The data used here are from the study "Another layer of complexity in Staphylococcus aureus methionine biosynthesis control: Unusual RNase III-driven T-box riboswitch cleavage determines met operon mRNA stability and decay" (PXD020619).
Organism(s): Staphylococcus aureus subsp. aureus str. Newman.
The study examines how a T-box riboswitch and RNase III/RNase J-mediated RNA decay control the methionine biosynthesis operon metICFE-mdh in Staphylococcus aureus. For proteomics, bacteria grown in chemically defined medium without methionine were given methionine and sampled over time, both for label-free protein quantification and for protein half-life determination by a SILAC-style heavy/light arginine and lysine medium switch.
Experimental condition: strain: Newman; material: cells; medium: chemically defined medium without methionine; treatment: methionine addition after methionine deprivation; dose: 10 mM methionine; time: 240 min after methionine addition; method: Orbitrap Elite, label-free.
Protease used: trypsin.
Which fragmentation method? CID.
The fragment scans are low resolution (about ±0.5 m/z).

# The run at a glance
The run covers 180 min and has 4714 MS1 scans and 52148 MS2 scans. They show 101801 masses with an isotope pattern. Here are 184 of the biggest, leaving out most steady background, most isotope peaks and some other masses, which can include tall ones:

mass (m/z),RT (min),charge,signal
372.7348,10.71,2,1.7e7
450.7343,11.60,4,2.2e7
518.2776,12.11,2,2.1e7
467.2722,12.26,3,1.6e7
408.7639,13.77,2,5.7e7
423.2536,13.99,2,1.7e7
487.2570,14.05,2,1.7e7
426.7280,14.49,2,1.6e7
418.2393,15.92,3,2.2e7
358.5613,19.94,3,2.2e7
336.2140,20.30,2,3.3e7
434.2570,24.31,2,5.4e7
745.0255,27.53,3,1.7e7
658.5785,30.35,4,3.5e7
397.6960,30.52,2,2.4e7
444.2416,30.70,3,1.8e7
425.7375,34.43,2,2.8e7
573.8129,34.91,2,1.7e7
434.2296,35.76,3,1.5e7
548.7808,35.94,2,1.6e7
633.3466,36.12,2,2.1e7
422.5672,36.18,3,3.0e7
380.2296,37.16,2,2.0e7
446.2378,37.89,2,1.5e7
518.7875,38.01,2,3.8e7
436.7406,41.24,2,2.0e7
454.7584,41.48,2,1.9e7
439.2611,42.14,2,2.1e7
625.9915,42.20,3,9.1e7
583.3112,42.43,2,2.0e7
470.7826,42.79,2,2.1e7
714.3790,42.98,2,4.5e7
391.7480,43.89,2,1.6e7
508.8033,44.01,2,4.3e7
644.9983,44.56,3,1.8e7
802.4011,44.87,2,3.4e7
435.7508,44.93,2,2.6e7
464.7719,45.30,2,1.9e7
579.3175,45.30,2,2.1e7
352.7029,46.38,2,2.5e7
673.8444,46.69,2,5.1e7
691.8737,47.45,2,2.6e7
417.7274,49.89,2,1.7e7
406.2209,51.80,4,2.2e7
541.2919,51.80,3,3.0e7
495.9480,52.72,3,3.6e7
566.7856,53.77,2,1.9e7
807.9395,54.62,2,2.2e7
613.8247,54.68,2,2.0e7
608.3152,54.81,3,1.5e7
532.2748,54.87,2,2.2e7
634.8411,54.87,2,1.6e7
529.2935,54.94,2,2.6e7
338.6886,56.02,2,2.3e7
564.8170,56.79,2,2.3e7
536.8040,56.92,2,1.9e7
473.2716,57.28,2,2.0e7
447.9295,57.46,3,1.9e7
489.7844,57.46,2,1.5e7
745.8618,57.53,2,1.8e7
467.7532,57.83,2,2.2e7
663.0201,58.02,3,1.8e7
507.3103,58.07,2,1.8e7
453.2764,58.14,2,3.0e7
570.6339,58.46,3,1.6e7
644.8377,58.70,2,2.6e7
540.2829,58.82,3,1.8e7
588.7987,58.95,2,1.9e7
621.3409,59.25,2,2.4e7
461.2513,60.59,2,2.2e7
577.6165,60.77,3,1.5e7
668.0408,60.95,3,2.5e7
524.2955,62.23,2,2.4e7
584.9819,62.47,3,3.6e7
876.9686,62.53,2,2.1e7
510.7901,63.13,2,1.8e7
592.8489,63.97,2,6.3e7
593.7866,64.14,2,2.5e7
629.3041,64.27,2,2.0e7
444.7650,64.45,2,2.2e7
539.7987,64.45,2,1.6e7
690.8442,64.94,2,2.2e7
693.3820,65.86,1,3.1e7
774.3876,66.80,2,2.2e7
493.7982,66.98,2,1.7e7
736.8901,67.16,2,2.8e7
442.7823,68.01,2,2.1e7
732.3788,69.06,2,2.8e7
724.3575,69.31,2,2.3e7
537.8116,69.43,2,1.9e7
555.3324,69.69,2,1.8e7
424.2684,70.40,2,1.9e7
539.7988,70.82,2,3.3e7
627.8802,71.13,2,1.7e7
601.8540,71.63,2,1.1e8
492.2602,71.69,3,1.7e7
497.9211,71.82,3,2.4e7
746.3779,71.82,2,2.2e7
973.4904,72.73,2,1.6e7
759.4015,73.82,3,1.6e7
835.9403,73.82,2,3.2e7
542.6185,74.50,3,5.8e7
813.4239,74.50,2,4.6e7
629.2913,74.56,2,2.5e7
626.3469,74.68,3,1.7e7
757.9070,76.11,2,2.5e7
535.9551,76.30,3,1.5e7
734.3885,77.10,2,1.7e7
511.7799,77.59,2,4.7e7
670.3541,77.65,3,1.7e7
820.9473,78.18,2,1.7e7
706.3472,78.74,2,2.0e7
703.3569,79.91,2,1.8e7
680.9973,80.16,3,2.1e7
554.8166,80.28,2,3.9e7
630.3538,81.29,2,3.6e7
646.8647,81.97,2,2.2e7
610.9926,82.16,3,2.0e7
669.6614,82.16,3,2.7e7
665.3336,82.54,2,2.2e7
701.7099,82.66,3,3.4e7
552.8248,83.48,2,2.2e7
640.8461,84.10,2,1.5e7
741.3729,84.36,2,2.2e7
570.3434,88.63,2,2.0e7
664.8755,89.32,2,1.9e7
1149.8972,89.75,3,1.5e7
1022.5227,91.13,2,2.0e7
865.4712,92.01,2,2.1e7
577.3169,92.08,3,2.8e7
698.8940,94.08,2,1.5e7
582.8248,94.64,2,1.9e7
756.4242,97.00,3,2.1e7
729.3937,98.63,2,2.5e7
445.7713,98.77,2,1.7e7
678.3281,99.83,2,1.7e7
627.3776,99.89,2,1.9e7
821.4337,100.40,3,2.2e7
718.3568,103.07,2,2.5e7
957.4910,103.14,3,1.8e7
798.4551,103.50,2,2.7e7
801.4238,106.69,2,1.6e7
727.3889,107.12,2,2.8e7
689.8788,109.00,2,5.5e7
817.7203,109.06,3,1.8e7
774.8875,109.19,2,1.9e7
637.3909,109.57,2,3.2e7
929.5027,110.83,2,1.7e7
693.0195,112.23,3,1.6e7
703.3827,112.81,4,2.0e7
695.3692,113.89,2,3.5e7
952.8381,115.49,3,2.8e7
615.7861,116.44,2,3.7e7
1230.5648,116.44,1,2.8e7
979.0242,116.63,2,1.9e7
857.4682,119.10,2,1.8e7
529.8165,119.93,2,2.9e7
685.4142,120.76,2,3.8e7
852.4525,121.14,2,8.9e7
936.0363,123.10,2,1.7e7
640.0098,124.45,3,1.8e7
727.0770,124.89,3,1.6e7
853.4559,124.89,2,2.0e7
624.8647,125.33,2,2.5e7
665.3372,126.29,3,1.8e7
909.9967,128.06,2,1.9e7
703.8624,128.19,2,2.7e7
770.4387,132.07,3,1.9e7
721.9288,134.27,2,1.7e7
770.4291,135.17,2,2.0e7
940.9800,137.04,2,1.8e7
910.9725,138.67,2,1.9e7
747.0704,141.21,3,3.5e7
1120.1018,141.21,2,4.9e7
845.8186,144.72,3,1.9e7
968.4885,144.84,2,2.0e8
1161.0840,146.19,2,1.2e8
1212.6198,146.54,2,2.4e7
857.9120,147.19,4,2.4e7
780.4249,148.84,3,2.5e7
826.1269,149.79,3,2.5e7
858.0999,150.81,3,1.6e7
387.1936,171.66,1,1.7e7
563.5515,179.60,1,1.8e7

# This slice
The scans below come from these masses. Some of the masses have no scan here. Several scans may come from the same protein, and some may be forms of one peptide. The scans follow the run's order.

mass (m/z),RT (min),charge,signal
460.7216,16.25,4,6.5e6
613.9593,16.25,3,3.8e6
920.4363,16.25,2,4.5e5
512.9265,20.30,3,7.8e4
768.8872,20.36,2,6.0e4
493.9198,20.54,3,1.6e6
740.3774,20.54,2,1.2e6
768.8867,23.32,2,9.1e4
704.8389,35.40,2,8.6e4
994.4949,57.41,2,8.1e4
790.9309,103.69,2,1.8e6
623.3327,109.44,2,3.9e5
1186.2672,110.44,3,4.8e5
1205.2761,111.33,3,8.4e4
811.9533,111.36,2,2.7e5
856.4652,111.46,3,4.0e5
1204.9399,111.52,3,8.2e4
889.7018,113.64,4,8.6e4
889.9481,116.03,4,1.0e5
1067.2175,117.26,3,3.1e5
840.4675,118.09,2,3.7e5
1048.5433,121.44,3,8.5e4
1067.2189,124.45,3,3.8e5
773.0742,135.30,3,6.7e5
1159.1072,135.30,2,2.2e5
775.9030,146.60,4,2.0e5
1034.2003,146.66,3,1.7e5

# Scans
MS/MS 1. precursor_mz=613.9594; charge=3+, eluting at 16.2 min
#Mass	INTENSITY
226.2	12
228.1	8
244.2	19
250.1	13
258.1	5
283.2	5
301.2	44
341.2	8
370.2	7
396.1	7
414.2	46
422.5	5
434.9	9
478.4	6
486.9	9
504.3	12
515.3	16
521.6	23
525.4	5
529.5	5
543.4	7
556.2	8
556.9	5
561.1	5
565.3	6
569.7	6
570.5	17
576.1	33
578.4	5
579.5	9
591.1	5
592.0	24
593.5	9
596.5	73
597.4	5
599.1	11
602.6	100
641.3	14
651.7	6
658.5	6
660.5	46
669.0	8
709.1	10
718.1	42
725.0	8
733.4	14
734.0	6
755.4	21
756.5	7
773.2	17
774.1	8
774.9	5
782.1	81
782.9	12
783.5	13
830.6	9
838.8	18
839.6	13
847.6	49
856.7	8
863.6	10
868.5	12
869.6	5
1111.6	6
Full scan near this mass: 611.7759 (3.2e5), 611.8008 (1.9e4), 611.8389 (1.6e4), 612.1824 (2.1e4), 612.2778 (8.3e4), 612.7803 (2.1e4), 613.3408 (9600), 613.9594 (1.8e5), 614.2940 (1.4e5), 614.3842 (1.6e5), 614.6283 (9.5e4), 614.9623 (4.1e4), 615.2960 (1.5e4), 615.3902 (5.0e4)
Matched peaks:
504.3 → y4
641.3 → y5 +H
755.4 → y6 +N
868.5 → y7 +L
434.9 → y7++
1111.6 → y9 +NE
556.2 → y9++
592.0 → y10++ +A
660.5 → y11++ +H
718.1 → y12++ +D
782.1 → y13++ +K
863.6 → y14++ +Y
576.1 → y14+++
658.5 → b5
422.5 → b7++ +AN
486.9 → b8++ +E
543.4 → b9++ +L
669.0 → b11++ +NH
733.4 → b12++ +E
847.6 → b14++ +VE
258.1 → y2-H2O
709.1 → y12-H2O++
250.1 → a2
756.5 → y6 M+1
869.6 → y7 M+1
Interpretation: NYKDHANELNHEVEK, probability 99%

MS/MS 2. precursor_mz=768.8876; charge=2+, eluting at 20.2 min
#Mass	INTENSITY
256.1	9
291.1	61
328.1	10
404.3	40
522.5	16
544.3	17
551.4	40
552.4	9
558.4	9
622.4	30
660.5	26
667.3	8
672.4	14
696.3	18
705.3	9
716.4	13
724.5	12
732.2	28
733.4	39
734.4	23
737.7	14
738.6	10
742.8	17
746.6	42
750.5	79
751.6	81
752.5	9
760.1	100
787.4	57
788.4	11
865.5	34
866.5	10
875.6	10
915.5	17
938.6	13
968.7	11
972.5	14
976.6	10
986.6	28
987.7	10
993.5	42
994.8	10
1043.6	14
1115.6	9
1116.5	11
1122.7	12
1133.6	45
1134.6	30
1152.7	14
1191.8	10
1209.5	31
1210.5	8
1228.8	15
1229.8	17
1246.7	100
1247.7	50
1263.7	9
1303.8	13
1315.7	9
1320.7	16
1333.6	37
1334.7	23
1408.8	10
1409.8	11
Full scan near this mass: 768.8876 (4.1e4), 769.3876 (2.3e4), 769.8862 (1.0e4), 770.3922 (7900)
Matched peaks: no assignments
Interpretation: none found

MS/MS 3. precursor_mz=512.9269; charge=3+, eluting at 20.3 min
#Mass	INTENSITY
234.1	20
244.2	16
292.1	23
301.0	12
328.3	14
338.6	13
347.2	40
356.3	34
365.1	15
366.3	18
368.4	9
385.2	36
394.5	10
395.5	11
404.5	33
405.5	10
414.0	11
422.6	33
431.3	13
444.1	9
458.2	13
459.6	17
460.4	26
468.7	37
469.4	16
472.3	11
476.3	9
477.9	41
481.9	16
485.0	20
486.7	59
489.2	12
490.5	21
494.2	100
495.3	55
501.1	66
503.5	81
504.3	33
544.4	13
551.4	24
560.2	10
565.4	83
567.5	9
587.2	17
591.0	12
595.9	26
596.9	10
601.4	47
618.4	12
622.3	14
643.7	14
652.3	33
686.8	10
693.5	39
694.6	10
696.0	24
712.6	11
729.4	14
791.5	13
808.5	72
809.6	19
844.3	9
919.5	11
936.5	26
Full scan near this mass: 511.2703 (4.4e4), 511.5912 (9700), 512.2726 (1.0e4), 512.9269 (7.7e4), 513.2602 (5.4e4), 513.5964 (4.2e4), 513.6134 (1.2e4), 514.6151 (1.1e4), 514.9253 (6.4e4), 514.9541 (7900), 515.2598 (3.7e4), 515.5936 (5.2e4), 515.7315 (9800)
Matched peaks:
234.1 → y2 +SK
347.2 → y3 +L
565.4 → y5 +AF
693.5 → y6 +Q
808.5 → y7 +D
936.5 → y8 +Q
468.7 → y8++
385.2 → b3 +(+57.02)-KAQ
472.3 → b4 +S
601.4 → b5 +E
729.4 → b6 +Q
365.1 → b6++
844.3 → b7 +D
422.6 → b7++
486.7 → b8++ +Q
595.9 → b10++ +AF
652.3 → b11++ +L
696.0 → b12++ +S
476.3 → y4-H2O
477.9 → b8-H2O++
694.6 → y6 M+1
809.6 → y7 M+1
Interpretation: (+57.02)-KAQSEQDQAFLSK, probability 55%; or K(+57.02)AQSEQDQAFLSK, probability 15%
Too few site-determining ions to place the modification firmly.

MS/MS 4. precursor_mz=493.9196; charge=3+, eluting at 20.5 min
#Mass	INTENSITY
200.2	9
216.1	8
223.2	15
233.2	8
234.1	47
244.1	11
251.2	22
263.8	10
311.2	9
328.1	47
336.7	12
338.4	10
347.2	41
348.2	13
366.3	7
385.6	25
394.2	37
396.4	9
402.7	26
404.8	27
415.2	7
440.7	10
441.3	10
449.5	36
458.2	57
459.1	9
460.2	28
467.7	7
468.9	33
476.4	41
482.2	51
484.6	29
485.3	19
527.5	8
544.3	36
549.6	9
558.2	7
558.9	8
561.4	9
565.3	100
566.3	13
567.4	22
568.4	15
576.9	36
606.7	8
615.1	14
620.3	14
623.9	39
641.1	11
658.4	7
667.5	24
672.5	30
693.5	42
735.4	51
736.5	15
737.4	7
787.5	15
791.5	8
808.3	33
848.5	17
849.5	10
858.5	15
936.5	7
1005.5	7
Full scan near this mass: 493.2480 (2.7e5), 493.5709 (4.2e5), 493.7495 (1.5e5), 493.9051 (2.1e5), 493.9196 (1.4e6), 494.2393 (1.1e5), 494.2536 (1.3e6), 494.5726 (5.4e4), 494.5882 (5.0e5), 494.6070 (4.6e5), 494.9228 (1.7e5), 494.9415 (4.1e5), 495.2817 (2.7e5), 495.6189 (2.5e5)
Matched peaks:
234.1 → y2 +SK
347.2 → y3 +L
565.3 → y5 +AF
693.5 → y6 +Q
808.3 → y7 +D
404.8 → y7++
936.5 → y8 +Q
468.9 → y8++
576.9 → y10++ +SE
641.1 → y11++ +Q
200.2 → b2 +KA
415.2 → b4 +QS
544.3 → b5 +E
672.5 → b6 +Q
336.7 → b6++
787.5 → b7 +D
394.2 → b7++
458.2 → b8++ +Q
567.4 → b10++ +AF
623.9 → b11++ +L
216.1 → y2-H2O
338.4 → y6-H2O++
558.2 → b10-H2O++
658.4 → b12-H2O++
667.5 → b12++ or y12-H2O++
566.3 → y5 M+1
Interpretation: KAQSEQDQAFLSK, probability 99%

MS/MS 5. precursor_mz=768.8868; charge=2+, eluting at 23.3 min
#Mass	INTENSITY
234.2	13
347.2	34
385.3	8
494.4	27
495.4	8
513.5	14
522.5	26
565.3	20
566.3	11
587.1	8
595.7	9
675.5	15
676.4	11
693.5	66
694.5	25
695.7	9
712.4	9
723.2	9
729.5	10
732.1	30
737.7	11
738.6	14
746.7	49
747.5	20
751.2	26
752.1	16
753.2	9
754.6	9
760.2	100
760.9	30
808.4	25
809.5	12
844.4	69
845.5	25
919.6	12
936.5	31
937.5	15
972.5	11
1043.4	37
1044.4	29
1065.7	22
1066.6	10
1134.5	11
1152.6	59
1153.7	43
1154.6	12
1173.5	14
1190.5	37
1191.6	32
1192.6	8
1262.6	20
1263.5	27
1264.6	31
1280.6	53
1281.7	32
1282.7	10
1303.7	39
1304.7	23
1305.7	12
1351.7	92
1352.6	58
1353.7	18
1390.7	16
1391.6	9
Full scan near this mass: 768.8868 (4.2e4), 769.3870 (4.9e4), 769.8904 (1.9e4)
Relative to scan 4, this peptide measures about 57.02 Da heavier. The peaks in common include that scan's y2, y3, y5, y6, y7 and y8. Shifted by that mass: that scan's b6 to 729.5, b7 to 844.4.
Matched peaks:
234.2 → y2 +SK
347.2 → y3 +L
494.4 → y4 +F
565.3 → y5 +A
693.5 → y6 +Q
808.4 → y7 +D
936.5 → y8 +Q
1065.7 → y9 +E
1152.6 → y10 +S
1280.6 → y11 +Q
1351.7 → y12 +A
385.3 → b3 +(+57.02)-KAQ
729.5 → b6 +SEQ
844.4 → b7 +D
972.5 → b8 +Q
1043.4 → b9 +A
522.5 → b9++
1190.5 → b10 +F
1303.7 → b11 +L
1390.7 → b12 +S
1134.5 → y10-H2O
1262.6 → y11-H2O
712.4 → b6-NH3
1173.5 → b10-NH3
760.2 → prec-H2O++
495.4 → y4 M+1
694.5 → y6 M+1
809.5 → y7 M+1
845.5 → b7 M+1
937.5 → y8 M+1
1044.4 → b9 M+1
1066.6 → y9 M+1
1153.7 → y10 M+1
1191.6 → b10 M+1
1281.7 → y11 M+1
1304.7 → b11 M+1
1352.6 → y12 M+1
1391.6 → b12 M+1
Interpretation: (+57.02)-KAQSEQDQAFLSK, probability 70%; or K(+57.02)AQSEQDQAFLSK, probability 20%
Too few site-determining ions to place the modification firmly.

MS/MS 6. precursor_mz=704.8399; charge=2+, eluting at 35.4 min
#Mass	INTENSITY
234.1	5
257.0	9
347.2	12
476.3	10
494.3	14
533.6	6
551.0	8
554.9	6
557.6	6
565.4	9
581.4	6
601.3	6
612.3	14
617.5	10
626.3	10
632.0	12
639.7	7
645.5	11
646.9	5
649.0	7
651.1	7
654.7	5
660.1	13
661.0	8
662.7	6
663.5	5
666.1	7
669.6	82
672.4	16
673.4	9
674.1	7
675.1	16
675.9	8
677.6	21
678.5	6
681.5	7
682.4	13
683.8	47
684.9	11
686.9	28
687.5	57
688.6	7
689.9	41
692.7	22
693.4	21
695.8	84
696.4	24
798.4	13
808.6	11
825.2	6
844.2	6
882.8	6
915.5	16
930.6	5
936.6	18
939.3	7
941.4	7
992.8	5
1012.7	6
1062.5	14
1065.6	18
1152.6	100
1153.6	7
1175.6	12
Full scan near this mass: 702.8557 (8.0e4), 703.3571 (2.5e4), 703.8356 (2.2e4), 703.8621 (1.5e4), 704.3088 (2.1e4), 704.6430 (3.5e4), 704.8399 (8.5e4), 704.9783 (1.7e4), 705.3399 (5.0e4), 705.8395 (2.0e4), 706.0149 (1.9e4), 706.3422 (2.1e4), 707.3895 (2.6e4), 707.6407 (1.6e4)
Compared with scan 4, the neutral mass is about 71.07 Da lighter. Recurring here: scan 4's y5, y6, y7 and y8. Shifted by that mass: scan 4's b6 to 601.3 (b5 here).
Matched peaks:
494.3 → y4
565.4 → y5 +A
693.4 → y6 +Q
808.6 → y7 +D
936.6 → y8 +Q
1065.6 → y9 +E
533.6 → y9++
1152.6 → y10 +S
601.3 → b5
915.5 → b8 +DQA
1062.5 → b9 +F
1175.6 → b10 +L
476.3 → y4-H2O
347.2 → y3 or y6++
695.8 → prec-H2O++
1153.6 → y10 M+1
Interpretation: (+57.02)-AQSEQDQAFLSK, probability 65%

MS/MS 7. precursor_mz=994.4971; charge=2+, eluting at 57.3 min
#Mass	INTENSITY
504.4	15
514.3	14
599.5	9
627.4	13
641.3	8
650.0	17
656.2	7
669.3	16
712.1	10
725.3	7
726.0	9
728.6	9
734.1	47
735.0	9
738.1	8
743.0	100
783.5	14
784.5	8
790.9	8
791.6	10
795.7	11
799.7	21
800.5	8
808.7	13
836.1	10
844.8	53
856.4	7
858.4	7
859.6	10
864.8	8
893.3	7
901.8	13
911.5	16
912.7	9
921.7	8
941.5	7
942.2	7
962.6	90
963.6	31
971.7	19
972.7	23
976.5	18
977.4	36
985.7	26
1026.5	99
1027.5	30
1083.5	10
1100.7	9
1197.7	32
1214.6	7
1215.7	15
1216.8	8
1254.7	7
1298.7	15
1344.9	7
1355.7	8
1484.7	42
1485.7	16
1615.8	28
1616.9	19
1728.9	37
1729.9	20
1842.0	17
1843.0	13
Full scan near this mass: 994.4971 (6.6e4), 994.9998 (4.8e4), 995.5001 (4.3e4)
Matched peaks:
504.4 → y4
791.6 → y7 +TGE
962.6 → y9 +GN
738.1 → y13++
859.6 → y15++ +NE
514.3 → b4
627.4 → b5 +I
783.5 → b6 +R
911.5 → b7 +Q
1026.5 → b8 +D
1083.5 → b9 +G
1197.7 → b10 +N
1298.7 → b11 +T
650.0 → b11++
1355.7 → b12 +G
1484.7 → b13 +E
743.0 → b13++
1615.8 → b14 +M
1728.9 → b15 +I
1842.0 → b16 +L
921.7 → b16++
985.7 → prec-H2O++
784.5 → b6 M+1
963.6 → y9 M+1
1027.5 → b8 M+1
1485.7 → b13 M+1
1616.9 → b14 M+1
1729.9 → b15 M+1
1843.0 → b16 M+1
Interpretation: (+57.02)-VNNEIRQDGNTGEMILK, probability 70%

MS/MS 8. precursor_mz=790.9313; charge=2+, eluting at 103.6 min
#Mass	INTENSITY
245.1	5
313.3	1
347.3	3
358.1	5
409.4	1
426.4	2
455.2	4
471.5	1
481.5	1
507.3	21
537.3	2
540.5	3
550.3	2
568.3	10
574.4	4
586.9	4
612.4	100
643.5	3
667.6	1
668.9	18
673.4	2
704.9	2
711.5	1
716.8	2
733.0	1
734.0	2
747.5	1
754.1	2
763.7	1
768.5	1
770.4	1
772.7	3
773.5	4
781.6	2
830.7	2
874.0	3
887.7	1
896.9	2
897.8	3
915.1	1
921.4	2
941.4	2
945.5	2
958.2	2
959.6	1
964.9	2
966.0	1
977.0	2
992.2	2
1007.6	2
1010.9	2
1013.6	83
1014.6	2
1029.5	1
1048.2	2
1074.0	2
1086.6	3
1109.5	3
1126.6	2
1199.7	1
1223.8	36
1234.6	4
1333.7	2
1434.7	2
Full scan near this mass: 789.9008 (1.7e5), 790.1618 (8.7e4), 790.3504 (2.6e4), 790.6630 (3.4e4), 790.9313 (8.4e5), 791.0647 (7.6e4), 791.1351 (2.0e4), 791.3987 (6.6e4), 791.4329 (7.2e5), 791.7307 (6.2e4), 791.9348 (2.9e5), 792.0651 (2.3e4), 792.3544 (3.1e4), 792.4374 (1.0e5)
Matched peaks:
347.3 → y3 +VTK
574.4 → y5 +NI
1013.6 → y9
507.3 → y9++
1126.6 → y10 +L
1223.8 → y11 +P
612.4 → y11++
668.9 → y12++ +L
245.1 → b2 +DE
358.1 → b3 +L
455.2 → b4 +P
568.3 → b5 +L
1007.6 → b9
1234.6 → b11 +NI
1333.7 → b12 +V
1434.7 → b13 +T
1014.6 → y9 M+1
Interpretation: DELPLPENVNIVTK, probability 99%

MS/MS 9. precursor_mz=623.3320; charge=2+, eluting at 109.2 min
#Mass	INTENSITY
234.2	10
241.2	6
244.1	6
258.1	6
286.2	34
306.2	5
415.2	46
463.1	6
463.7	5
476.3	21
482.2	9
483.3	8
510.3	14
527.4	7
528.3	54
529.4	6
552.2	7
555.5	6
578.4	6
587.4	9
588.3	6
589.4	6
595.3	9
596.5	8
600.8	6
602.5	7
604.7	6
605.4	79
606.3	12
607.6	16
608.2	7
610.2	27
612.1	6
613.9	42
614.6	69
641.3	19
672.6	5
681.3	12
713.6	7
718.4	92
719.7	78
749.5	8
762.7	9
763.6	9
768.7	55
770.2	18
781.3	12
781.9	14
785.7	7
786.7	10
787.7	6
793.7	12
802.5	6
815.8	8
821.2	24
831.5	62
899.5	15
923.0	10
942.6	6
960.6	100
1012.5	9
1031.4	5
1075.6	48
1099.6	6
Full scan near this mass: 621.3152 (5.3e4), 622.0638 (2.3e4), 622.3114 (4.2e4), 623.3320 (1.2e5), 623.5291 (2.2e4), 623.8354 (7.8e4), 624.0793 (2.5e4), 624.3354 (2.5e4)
Matched peaks:
234.2 → y2 +SK
476.3 → y4 +EI
605.4 → y5 +E
718.4 → y6 +I
831.5 → y7 +L
960.6 → y8 +E
1075.6 → y9 +D
286.2 → b2 +(+57.02)-ID
415.2 → b3 +E
528.3 → b4 +L
641.3 → b5 +I
899.5 → b7 +EE
1012.5 → b8 +I
1099.6 → b9 +S
587.4 → y5-H2O
942.6 → y8-H2O
510.3 → b4-H2O
258.1 → a2
614.6 → prec-H2O++
529.4 → b4 M+1
606.3 → y5 M+1
Interpretation: (+57.02)-IDELIEEISK, probability 85%

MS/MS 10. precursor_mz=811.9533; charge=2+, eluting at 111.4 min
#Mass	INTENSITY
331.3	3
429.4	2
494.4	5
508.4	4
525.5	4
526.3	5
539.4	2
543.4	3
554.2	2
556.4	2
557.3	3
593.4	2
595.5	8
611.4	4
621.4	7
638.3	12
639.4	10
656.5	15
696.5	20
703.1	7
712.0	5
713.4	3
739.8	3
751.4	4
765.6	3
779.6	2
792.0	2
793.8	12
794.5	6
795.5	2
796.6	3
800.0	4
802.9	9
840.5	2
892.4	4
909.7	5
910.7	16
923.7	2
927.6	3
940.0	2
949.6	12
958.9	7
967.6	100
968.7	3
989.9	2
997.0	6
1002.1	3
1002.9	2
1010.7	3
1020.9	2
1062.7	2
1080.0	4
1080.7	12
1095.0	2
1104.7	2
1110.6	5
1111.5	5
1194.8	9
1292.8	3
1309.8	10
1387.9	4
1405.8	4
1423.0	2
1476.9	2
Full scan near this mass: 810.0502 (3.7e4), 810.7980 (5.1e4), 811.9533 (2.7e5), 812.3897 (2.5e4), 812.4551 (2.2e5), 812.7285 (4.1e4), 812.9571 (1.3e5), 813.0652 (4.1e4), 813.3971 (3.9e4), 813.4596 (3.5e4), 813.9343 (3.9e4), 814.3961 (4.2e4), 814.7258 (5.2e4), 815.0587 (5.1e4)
Matched peaks:
331.3 → y3 +IAK
494.4 → y4 +Y
595.5 → y5 +T
696.5 → y6 +T
910.7 → y8 +TL
967.6 → y9 +G
1080.7 → y10 +I
1194.8 → y11 +N
1309.8 → y12 +D
712.0 → y13++ +I
429.4 → b4
543.4 → b5 +N
656.5 → b6 +I
713.4 → b7 +G
927.6 → b9 +TL
1476.9 → b14
949.6 → y9-H2O
1062.7 → y10-H2O
525.5 → b5-H2O
526.3 → b5-NH3
638.3 → b6-H2O
796.6 → b8-H2O
909.7 → b9-H2O
1010.7 → b10-H2O
1387.9 → b13-H2O
802.9 → prec-H2O++
968.7 → y9 M+1
Interpretation: VTIDNIGTLTTYIAK, probability 99%

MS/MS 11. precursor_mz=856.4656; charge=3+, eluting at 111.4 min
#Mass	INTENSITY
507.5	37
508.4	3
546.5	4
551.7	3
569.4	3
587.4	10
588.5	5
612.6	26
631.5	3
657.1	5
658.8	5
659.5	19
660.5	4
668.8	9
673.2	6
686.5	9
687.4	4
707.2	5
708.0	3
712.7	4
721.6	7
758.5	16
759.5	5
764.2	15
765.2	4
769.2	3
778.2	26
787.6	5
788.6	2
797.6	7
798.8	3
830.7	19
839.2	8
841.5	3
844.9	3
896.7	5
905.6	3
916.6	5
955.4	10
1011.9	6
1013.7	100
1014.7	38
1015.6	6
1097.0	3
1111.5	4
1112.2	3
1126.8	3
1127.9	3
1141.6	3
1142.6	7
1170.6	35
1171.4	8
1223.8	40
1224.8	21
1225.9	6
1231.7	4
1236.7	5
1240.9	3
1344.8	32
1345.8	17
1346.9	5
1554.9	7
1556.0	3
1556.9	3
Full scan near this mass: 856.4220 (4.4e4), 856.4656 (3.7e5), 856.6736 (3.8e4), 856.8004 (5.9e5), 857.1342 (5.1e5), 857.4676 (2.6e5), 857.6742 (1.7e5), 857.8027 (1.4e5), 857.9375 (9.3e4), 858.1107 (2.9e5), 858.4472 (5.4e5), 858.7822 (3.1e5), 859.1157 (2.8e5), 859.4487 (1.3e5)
Against scan 8, this peptide measures about 986.53 Da heavier. Shared peaks include scan 8's y9, y9++, y10, y11 and y11++. Moved by the same mass: that scan's b2 to 1231.7 (b11 here), b3 to 1344.8 (b12 here), b5 to 1554.9 (b14 here).
Matched peaks:
787.6 → y7
916.6 → y8 +E
1013.7 → y9 +P
507.5 → y9++
1126.8 → y10 +L
1223.8 → y11 +P
612.6 → y11++
905.6 → y16++
955.4 → y17++ +V
1011.9 → y18++ +I
1170.6 → y21++ +GPY
659.5 → b6
758.5 → b7 +V
1231.7 → b11
1344.8 → b12 +L
673.2 → b12++
721.6 → b13++ +P
1554.9 → b14 +L
778.2 → b14++
841.5 → b8-H2O
668.8 → y12++ or y18-H2O+++
660.5 → b6 M+1
759.5 → b7 M+1
788.6 → y7 M+1
1014.7 → y9 M+1
1224.8 → y11 M+1
1345.8 → b12 M+1
1556.0 → b14 M+1
Interpretation: PMGPYIVTKDELPLPENVNIVTK, probability 99%

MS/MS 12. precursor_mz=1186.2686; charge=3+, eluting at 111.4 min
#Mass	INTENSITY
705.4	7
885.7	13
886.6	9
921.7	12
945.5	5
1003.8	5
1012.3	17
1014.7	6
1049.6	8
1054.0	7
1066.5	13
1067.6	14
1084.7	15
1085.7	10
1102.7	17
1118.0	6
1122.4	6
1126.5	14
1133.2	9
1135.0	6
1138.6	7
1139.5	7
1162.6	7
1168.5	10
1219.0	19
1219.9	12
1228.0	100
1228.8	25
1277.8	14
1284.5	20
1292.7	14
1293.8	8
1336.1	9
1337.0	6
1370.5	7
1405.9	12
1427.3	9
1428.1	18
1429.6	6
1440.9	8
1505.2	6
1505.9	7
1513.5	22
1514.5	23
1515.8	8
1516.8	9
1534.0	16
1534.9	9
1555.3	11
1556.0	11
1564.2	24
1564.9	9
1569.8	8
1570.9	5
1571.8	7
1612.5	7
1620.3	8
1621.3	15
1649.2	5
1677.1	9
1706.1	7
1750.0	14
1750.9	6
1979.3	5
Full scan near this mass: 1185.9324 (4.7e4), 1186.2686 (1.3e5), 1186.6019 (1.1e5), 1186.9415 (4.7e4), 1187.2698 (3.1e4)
Matched peaks:
885.7 → y9
1014.7 → y10 +E
1292.7 → y12 +DY
1405.9 → y13 +L
1534.0 → y14 +Q
1649.2 → y15 +D
1750.0 → y16 +T
1054.0 → y19++ +KDI
1122.4 → y20++ +H
1228.0 → y22++ +PN
1284.5 → y23++ +I
1370.5 → y25++ +AT
1427.3 → y26++ +N
1513.5 → y28++ +GD
1564.2 → y29++ +T
1162.6 → y33+++
1102.7 → b12
1012.3 → b20++
1336.1 → b25++
1429.6 → b27++ +GE
1514.5 → b29++ +LG
1677.1 → b32++ +IVI
1516.8 → y14-NH3
1219.0 → y22-H2O++
1084.7 → b12-H2O
1620.3 → b31++ or y30++
886.6 → y9 M+1
1085.7 → b12-H2O M+1
1293.8 → y12 M+1
1534.9 → y14 M+1
1750.9 → y16 M+1
Interpretation: AASSLTGDNATIPNHKDITDQLDYEGELGIVIGK with an M+1 precursor, probability 65%; or AASSLTGDNATIPNHKDITDQ(+0.98)LDYEGELGIVIGK, probability 10%; or AASSLTGDNATIPN(+0.98)HKDITDQLDYEGELGIVIGK, probability 10%

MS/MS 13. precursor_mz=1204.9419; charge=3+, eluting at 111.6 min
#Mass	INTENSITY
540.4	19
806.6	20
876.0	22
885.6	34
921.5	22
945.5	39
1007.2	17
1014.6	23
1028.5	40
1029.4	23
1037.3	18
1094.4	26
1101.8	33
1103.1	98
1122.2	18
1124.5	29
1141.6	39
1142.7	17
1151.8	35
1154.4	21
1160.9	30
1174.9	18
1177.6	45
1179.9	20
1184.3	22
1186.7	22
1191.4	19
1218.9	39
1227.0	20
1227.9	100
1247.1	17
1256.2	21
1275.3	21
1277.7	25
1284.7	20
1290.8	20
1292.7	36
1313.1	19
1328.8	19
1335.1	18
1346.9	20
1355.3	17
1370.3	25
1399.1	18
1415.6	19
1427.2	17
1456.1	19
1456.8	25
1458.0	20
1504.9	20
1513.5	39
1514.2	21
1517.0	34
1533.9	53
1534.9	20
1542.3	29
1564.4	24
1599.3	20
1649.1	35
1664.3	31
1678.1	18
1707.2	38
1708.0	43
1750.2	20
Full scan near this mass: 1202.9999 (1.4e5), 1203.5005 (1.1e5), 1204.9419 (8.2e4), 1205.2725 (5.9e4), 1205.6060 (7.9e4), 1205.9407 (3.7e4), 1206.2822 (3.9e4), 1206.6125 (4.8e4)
Matched peaks:
885.6 → y9
1014.6 → y10 +E
1177.6 → y11 +Y
1292.7 → y12 +D
1533.9 → y14 +QL
1122.2 → y20++
1227.9 → y22++ +PN
1335.1 → y24++ +TI
1370.3 → y25++ +A
1427.2 → y26++ +N
1513.5 → y28++ +GD
1664.3 → y31++ +SLT
1707.2 → y32++ +S
945.5 → b10
876.0 → b17++
1218.9 → b23++
1599.3 → b30++
1649.1 → b31++ +V
1275.3 → y23-H2O++
1028.5 → b11-H2O
1141.6 → b12-H2O
1029.4 → b11-H2O M+1
1142.7 → b12-H2O M+1
1534.9 → y14 M+1
Interpretation: (+57.02)-AASSLTGDNATIPNHKDITDQLDYEGELGIVIGK, probability 50%

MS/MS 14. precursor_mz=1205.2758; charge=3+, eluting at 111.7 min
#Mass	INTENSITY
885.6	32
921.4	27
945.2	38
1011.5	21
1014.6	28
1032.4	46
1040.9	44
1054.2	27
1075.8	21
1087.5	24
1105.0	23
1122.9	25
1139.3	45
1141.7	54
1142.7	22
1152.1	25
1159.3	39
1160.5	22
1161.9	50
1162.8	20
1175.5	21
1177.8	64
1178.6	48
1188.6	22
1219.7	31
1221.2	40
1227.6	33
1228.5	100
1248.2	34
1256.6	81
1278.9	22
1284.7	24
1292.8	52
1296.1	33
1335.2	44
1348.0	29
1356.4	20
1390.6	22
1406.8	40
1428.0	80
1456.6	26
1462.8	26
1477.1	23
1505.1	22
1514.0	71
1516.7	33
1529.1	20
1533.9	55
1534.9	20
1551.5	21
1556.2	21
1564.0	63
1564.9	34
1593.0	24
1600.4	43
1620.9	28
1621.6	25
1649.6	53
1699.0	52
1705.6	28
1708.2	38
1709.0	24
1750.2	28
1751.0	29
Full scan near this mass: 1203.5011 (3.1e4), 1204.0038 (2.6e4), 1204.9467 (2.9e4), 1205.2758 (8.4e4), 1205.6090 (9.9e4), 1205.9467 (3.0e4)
Matched peaks: no assignments
Interpretation: no confident match

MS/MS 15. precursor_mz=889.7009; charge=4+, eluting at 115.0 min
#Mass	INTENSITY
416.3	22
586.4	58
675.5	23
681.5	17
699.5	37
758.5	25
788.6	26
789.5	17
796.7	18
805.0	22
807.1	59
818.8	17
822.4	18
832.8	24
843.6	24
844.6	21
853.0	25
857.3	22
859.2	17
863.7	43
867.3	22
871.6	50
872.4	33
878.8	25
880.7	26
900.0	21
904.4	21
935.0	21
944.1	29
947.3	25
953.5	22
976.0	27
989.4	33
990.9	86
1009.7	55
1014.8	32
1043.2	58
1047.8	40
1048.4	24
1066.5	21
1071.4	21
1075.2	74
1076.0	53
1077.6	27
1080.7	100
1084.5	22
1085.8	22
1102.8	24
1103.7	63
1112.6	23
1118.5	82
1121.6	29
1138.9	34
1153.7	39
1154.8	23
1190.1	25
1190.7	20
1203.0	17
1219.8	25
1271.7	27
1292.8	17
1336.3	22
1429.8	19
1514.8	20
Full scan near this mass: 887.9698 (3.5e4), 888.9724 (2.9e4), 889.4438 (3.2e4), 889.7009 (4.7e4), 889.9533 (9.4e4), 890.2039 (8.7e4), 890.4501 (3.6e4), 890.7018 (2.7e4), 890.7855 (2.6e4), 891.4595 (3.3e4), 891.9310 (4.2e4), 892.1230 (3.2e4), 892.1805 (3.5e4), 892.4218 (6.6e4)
Matched peaks:
416.3 → y4
586.4 → y6 +GI
699.5 → y7 +L
1014.8 → y10 +EGE
1292.8 → y12 +DY
1043.2 → y29+++
1138.9 → y32+++ +SSL
1190.1 → b23++
1271.7 → b24++ +Y
1336.3 → b25++ +E
1047.8 → b30+++
1118.5 → b32+++ +VI
681.5 → y7-H2O
1084.5 → b12-H2O
904.4 → b18++ or b26-H2O+++
989.4 → b11 or y18++
1080.7 → y30+++ or b31+++
Interpretation: AASSLTGDNATIPNHKDITDQLDYEGELGIVIGK, probability 99%

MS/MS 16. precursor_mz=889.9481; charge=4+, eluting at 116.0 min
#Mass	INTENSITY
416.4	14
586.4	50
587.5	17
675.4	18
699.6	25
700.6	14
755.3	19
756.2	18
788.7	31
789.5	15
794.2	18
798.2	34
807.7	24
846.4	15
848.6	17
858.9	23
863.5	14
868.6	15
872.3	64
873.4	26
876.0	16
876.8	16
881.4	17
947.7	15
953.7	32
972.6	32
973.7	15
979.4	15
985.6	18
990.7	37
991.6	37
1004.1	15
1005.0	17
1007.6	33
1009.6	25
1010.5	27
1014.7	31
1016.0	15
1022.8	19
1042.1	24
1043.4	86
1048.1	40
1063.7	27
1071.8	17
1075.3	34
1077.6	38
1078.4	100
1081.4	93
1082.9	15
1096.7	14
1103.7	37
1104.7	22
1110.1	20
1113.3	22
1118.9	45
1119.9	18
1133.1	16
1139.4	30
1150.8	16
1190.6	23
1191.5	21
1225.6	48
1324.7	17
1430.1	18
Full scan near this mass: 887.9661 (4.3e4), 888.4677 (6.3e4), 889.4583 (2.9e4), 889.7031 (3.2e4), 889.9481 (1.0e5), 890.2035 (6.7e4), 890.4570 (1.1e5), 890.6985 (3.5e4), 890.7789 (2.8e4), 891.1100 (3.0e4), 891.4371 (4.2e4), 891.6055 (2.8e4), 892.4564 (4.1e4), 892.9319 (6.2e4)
Compared with scan 15, this peptide measures about 0.99 Da heavier. Recurring here: scan 15's b30+++, b32+++, y4, y6, y7, y10, y29+++ and y32+++.
Matched peaks:
416.4 → y4
586.4 → y6 +GI
699.6 → y7 +L
1014.7 → y10 +EGE
1043.4 → y29+++
1110.1 → y31+++ +SL
1139.4 → y32+++ +S
1103.7 → b12
1133.1 → b22++
1190.6 → b23++ +D
1430.1 → b27++
953.7 → b27+++
1048.1 → b30+++ +LGI
1118.9 → b32+++ +VI
868.6 → y9-NH3
675.4 → a8 or b20+++
990.7 → y27+++ or b11
587.5 → y6 M+1
700.6 → y7 M+1
1104.7 → b12 M+1
Interpretation: AASSLTGDN(+0.98)ATIPNHKDITDQLDYEGELGIVIGK, probability 65%

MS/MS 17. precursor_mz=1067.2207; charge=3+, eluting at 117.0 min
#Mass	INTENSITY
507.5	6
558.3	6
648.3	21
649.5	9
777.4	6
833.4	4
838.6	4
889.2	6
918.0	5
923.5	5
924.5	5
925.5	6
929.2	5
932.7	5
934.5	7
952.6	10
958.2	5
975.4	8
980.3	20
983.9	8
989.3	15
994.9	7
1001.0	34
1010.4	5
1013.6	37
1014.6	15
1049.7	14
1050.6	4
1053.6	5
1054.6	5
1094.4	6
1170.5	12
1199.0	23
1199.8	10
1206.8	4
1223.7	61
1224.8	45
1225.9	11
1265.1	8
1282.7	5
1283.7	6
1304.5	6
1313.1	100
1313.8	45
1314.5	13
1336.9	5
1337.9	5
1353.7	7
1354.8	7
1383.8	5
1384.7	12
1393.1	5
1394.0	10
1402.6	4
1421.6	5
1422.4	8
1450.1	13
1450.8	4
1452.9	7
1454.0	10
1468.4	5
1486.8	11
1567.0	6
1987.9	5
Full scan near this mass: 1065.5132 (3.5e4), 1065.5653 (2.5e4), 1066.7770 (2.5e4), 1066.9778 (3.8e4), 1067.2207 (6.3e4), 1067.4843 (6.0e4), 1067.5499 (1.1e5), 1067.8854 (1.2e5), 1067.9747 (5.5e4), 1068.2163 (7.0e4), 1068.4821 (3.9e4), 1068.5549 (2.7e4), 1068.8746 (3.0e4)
Matched peaks:
1013.6 → y9
507.5 → y9++
1223.7 → y11 +PL
1336.9 → y12 +L
983.9 → y17++
1170.5 → y20++ +PYI
1199.0 → y21++ +G
1313.1 → y23++ +PM
1393.1 → y24++ +C(+57.02)
1450.1 → y26++ +GG
1001.0 → y27+++ +T
932.7 → b17++
989.3 → b18++ +L
1313.8 → b24++
975.4 → y17-NH3++
1383.8 → y24-H2O++
558.3 → b6-H2O
833.4 → a9
980.3 → b18-H2O++ or b18-NH3++
1014.6 → y9 M+1
1224.8 → y11 M+1
Interpretation: SLTGGC(+57.02)PMGPYIVTK(+57.02)DELPLPENVNIVTK, probability 40%; or SLTGGC(+57.02)PMGPYIVTKD(+57.02)ELPLPENVNIVTK, probability 15%; or SLTGGC(+57.02)PMGPYIVTKDE(+57.02)LPLPENVNIVTK, probability 15%
Too few site-determining ions to place the modification firmly.

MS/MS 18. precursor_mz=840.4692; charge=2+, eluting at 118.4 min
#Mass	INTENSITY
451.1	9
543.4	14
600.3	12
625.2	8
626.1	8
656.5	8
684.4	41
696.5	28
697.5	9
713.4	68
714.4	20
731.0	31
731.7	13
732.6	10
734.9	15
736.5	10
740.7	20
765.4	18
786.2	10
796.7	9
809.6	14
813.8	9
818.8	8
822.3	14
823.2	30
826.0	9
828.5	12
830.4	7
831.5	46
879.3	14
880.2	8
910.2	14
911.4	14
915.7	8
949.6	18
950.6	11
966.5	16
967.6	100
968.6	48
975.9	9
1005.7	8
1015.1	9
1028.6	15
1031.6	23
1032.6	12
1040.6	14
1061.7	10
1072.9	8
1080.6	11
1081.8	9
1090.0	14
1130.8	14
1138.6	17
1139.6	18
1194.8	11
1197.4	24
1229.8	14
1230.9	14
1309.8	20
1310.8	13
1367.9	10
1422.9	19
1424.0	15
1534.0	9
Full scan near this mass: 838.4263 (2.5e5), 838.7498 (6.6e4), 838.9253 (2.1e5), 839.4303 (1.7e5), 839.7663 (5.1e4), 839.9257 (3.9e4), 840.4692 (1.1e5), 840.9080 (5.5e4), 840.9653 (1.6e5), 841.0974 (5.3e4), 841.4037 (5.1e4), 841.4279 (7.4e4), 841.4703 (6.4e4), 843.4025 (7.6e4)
Compared with scan 10, this peptide measures about 57.03 Da heavier. The peaks in common include that scan's y6, y9, y10, y11 and y12. Shifted by that mass: that scan's b5 to 600.3, b6 to 713.4, b14 to 1534.0.
Matched peaks:
696.5 → y6
809.6 → y7 +L
967.6 → y9 +GT
1080.6 → y10 +I
1194.8 → y11 +N
1309.8 → y12 +D
1422.9 → y13 +I
600.3 → b5
713.4 → b6 +I
1534.0 → b14
949.6 → y9-H2O
966.5 → b9-H2O
831.5 → prec-H2O++
697.5 → y6 M+1
714.4 → b6 M+1
968.6 → y9 M+1
1081.8 → y10 M+1
1310.8 → y12 M+1
1424.0 → y13 M+1
Interpretation: (+57.02)-VTIDNIGTLTTYIAK, probability 65%

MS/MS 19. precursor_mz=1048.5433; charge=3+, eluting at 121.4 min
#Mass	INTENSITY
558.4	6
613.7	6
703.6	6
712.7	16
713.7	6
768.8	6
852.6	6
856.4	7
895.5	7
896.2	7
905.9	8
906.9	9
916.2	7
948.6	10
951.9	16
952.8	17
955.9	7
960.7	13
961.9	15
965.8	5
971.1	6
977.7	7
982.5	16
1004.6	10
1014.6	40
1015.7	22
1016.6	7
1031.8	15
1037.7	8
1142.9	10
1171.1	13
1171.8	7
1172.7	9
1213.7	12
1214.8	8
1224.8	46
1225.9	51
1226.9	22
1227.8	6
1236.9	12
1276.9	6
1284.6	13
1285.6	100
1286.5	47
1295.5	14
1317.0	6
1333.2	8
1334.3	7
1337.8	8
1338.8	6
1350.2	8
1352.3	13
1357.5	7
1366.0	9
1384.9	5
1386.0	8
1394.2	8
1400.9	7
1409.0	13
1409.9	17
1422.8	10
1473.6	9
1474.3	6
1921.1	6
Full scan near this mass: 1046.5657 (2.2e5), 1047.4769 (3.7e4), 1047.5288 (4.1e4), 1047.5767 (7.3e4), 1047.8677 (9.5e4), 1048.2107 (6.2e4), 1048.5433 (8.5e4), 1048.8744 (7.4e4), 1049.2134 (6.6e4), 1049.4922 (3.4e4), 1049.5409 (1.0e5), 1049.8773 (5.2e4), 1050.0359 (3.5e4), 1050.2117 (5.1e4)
Matched peaks:
1014.6 → y9
1224.8 → y11 +PL
1337.8 → y12 +L
905.9 → y16++
955.9 → y17++ +V
1171.1 → y21++
1284.6 → y23++ +PM
960.7 → b18++
1285.6 → b24++
951.9 → b18-NH3++ or b18-H2O++
1015.7 → y9 M+1
1338.8 → y12 M+1
Interpretation: SLTGGC(+57.02)PMGPYIVTKDELPLPEN(+0.98)VNIVTK, probability 55%; or SLTGGC(+57.02)PMGPYIVTKDELPLPENVN(+0.98)IVTK, probability 25%
Too few site-determining ions to place the modification firmly.

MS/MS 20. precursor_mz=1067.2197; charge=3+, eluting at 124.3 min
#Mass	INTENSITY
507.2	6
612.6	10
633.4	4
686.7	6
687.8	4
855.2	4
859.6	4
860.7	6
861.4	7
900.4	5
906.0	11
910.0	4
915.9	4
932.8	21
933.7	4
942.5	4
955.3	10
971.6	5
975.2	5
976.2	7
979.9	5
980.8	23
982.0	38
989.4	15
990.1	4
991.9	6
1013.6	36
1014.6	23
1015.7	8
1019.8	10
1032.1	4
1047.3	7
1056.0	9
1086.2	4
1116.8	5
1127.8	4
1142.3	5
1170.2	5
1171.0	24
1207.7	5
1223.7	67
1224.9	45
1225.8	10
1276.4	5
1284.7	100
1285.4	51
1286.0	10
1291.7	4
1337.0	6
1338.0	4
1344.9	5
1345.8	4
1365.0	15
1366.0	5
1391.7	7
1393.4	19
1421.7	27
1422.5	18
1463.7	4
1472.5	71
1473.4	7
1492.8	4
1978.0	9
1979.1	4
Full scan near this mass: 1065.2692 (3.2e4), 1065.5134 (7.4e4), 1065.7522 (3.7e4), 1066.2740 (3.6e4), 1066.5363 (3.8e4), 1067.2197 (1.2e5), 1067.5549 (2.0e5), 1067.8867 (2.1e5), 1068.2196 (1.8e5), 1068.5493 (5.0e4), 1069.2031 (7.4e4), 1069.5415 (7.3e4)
Matched peaks:
1013.6 → y9
1223.7 → y11 +PL
612.6 → y11++
1337.0 → y12 +L
855.2 → y15++ +KDE
906.0 → y16++ +T
955.3 → y17++ +V
1170.2 → y21++
910.0 → y24+++ +C(+57.02)PM
982.0 → y27+++ +TGG
633.4 → b6
861.4 → b8 +PM
1291.7 → b12
932.8 → b17++
989.4 → b18++ +L
900.4 → b9-H2O
980.8 → b18-NH3++
1014.6 → y9 M+1
1224.9 → y11 M+1
1338.0 → y12 M+1
Interpretation: (+57.02)-SLTGGC(+57.02)PMGPYIVTKDELPLPENVNIVTK, probability 35%

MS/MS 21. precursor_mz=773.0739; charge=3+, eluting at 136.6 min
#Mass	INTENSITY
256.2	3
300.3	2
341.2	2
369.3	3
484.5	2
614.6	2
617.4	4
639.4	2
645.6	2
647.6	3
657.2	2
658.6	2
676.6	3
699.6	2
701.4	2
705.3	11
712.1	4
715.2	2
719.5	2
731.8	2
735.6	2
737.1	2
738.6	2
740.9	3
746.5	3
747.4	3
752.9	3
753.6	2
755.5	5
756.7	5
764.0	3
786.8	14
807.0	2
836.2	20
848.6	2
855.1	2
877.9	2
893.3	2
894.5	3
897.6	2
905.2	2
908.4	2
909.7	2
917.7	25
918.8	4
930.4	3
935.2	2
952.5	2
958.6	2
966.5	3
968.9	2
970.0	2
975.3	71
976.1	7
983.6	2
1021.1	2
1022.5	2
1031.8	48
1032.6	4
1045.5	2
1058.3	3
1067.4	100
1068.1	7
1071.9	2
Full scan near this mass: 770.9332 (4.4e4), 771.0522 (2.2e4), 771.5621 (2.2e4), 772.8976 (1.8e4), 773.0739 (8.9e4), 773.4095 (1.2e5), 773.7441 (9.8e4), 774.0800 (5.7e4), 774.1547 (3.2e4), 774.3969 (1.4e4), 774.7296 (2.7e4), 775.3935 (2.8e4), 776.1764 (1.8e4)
Matched peaks:
676.6 → y11++
705.3 → y12++ +G
786.8 → y13++ +Y
836.2 → y14++ +V
917.7 → y15++ +Y
975.3 → y16++ +D
1031.8 → y17++ +L
1067.4 → y18++ +A
256.2 → b3 +ALA
369.3 → b4 +L
746.5 → b7 +DYV
966.5 → b9 +YG
Interpretation: ALALDYVYGYTIINDITDRK, probability 90%

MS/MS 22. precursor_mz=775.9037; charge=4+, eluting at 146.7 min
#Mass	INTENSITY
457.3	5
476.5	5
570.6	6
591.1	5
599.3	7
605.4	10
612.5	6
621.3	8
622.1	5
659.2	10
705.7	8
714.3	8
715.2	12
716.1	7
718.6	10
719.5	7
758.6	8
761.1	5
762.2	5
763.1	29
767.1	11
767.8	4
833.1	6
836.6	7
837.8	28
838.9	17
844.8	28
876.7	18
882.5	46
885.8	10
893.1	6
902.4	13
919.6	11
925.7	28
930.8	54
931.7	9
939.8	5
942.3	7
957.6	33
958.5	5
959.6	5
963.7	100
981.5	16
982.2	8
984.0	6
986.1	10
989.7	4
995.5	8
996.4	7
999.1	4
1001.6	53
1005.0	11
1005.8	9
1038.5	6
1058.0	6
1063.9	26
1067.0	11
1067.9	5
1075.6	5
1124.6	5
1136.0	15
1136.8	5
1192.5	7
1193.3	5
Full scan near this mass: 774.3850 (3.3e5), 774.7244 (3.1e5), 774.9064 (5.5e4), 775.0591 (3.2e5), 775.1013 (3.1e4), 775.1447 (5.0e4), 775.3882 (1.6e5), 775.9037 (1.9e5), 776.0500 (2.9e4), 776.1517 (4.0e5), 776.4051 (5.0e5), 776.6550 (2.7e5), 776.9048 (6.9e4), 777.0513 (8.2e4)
Relative to scan 9, this peptide measures about 1854.94 Da heavier. Shared peaks include scan 9's y5, y6 and y9.
Matched peaks:
605.4 → y5
718.6 → y6 +I
1075.6 → y9 +DEL
837.8 → y14++
902.4 → y15++ +E
930.8 → y16++ +G
981.5 → y17++ +T
1067.0 → y19++ +GN
882.5 → y23+++
1001.6 → y26+++ +NNE
457.3 → b4
714.3 → b13++
1136.0 → b20++
763.1 → y13-H2O++
Interpretation: VNNEIRQDGNTGEMILKIDELIEEISK, probability 99%

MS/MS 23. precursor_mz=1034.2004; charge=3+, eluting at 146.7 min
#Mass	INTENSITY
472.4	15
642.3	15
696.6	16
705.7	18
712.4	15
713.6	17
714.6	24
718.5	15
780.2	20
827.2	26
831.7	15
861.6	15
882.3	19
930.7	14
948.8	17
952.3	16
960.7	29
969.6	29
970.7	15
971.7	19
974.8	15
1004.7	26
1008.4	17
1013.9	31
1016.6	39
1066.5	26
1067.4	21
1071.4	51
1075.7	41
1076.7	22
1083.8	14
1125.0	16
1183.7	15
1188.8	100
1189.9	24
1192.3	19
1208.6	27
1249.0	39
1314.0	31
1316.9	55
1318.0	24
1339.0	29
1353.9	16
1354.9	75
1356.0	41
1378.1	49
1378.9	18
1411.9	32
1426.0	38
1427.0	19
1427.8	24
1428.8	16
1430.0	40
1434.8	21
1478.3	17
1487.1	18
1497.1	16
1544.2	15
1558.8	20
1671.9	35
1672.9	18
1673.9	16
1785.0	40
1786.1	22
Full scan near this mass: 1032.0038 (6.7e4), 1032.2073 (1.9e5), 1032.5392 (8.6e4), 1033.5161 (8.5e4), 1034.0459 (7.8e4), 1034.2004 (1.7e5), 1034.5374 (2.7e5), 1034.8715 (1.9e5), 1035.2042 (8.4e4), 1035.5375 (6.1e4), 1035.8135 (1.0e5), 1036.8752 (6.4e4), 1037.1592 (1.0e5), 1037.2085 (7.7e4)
Same neutral mass as scan 22, at another charge and at about the same time. The peaks in common include that scan's b13++, y6, y9 and y16++.
Matched peaks:
718.5 → y6
831.7 → y7 +L
960.7 → y8 +E
1075.7 → y9 +D
1188.8 → y10 +I
1316.9 → y11 +K
1430.0 → y12 +L
930.7 → y16++
969.6 → b8
1427.8 → b13
714.6 → b13++
1558.8 → b14 +M
780.2 → b14++
1671.9 → b15 +I
1785.0 → b16 +L
1013.9 → b18++ +KI
1071.4 → b19++ +D
1192.3 → b21++ +EL
1249.0 → b22++ +I
1378.1 → b24++ +EE
1411.9 → y12-H2O
1004.7 → b18-H2O++
705.7 → b13-H2O++ or y19-H2O+++
970.7 → b8 M+1
1076.7 → y9 M+1
1189.9 → y10 M+1
1318.0 → y11 M+1
1428.8 → b13 M+1
1672.9 → b15 M+1
1786.1 → b16 M+1
Interpretation: VNNEIRQDGNTGEMILKIDELIEEISK, probability 99%

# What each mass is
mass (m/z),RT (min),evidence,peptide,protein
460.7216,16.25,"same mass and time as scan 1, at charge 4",NYKDHANELNHEVEK,SAV0968
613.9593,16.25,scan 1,NYKDHANELNHEVEK,SAV0968
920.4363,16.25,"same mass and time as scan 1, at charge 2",NYKDHANELNHEVEK,SAV0968
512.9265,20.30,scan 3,(+57.02)-KAQSEQDQAFLSK (uncertain),"SAV0968, if the peptide is right"
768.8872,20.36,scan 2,not assigned,-
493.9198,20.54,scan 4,KAQSEQDQAFLSK,SAV0968
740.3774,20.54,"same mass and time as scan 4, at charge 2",KAQSEQDQAFLSK,SAV0968
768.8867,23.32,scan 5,(+57.02)-KAQSEQDQAFLSK (site uncertain),SAV0968
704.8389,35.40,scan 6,(+57.02)-AQSEQDQAFLSK (uncertain),"SAV0968, if the peptide is right"
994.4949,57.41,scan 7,(+57.02)-VNNEIRQDGNTGEMILK (uncertain),"SAV0968, if the peptide is right"
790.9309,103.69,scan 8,DELPLPENVNIVTK,SAV0968
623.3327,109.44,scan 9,(+57.02)-IDELIEEISK,SAV0968
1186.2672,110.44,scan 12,AASSLTGDNATIPNHKDITDQLDYEGELGIVIGK with an M+1 precursor (modification uncertain),SAV0968
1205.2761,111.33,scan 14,not assigned,-
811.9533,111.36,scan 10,VTIDNIGTLTTYIAK,SAV0968
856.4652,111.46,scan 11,PMGPYIVTKDELPLPENVNIVTK,SAV0968
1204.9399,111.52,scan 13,(+57.02)-AASSLTGDNATIPNHKDITDQLDYEGELGIVIGK (uncertain),"SAV0968, if the peptide is right"
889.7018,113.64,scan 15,AASSLTGDNATIPNHKDITDQLDYEGELGIVIGK,SAV0968
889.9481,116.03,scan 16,AASSLTGDN(+0.98)ATIPNHKDITDQLDYEGELGIVIGK (uncertain),"SAV0968, if the peptide is right"
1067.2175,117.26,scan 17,SLTGGC(+57.02)PMGPYIVTK(+57.02)DELPLPENVNIVTK (only a guess),"SAV0968, if the peptide is right"
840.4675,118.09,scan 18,(+57.02)-VTIDNIGTLTTYIAK (uncertain),"SAV0968, if the peptide is right"
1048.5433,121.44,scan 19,SLTGGC(+57.02)PMGPYIVTKDELPLPEN(+0.98)VNIVTK (uncertain),"SAV0968, if the peptide is right"
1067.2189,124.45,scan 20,(+57.02)-SLTGGC(+57.02)PMGPYIVTKDELPLPENVNIVTK (only a guess),"SAV0968, if the peptide is right"
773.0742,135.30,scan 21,ALALDYVYGYTIINDITDRK,SAV0968
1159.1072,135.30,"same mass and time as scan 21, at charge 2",ALALDYVYGYTIINDITDRK,SAV0968
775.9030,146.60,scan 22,VNNEIRQDGNTGEMILKIDELIEEISK,SAV0968
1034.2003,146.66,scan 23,VNNEIRQDGNTGEMILKIDELIEEISK,SAV0968

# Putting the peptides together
- Scans 1, 4, 5, 8, 9, 10, 11, 12, 15, 21, 22 and 23: 9 peptides of Uncharacterized protein SAV0968 (SAV0968, Q99VC2). These scans cover residues 101-115, 122-155, 163-194, 201-250 and 286-300 of its 300 residues. Scans 3, 6, 7, 13, 16, 17, 18, 19 and 20 may belong here too.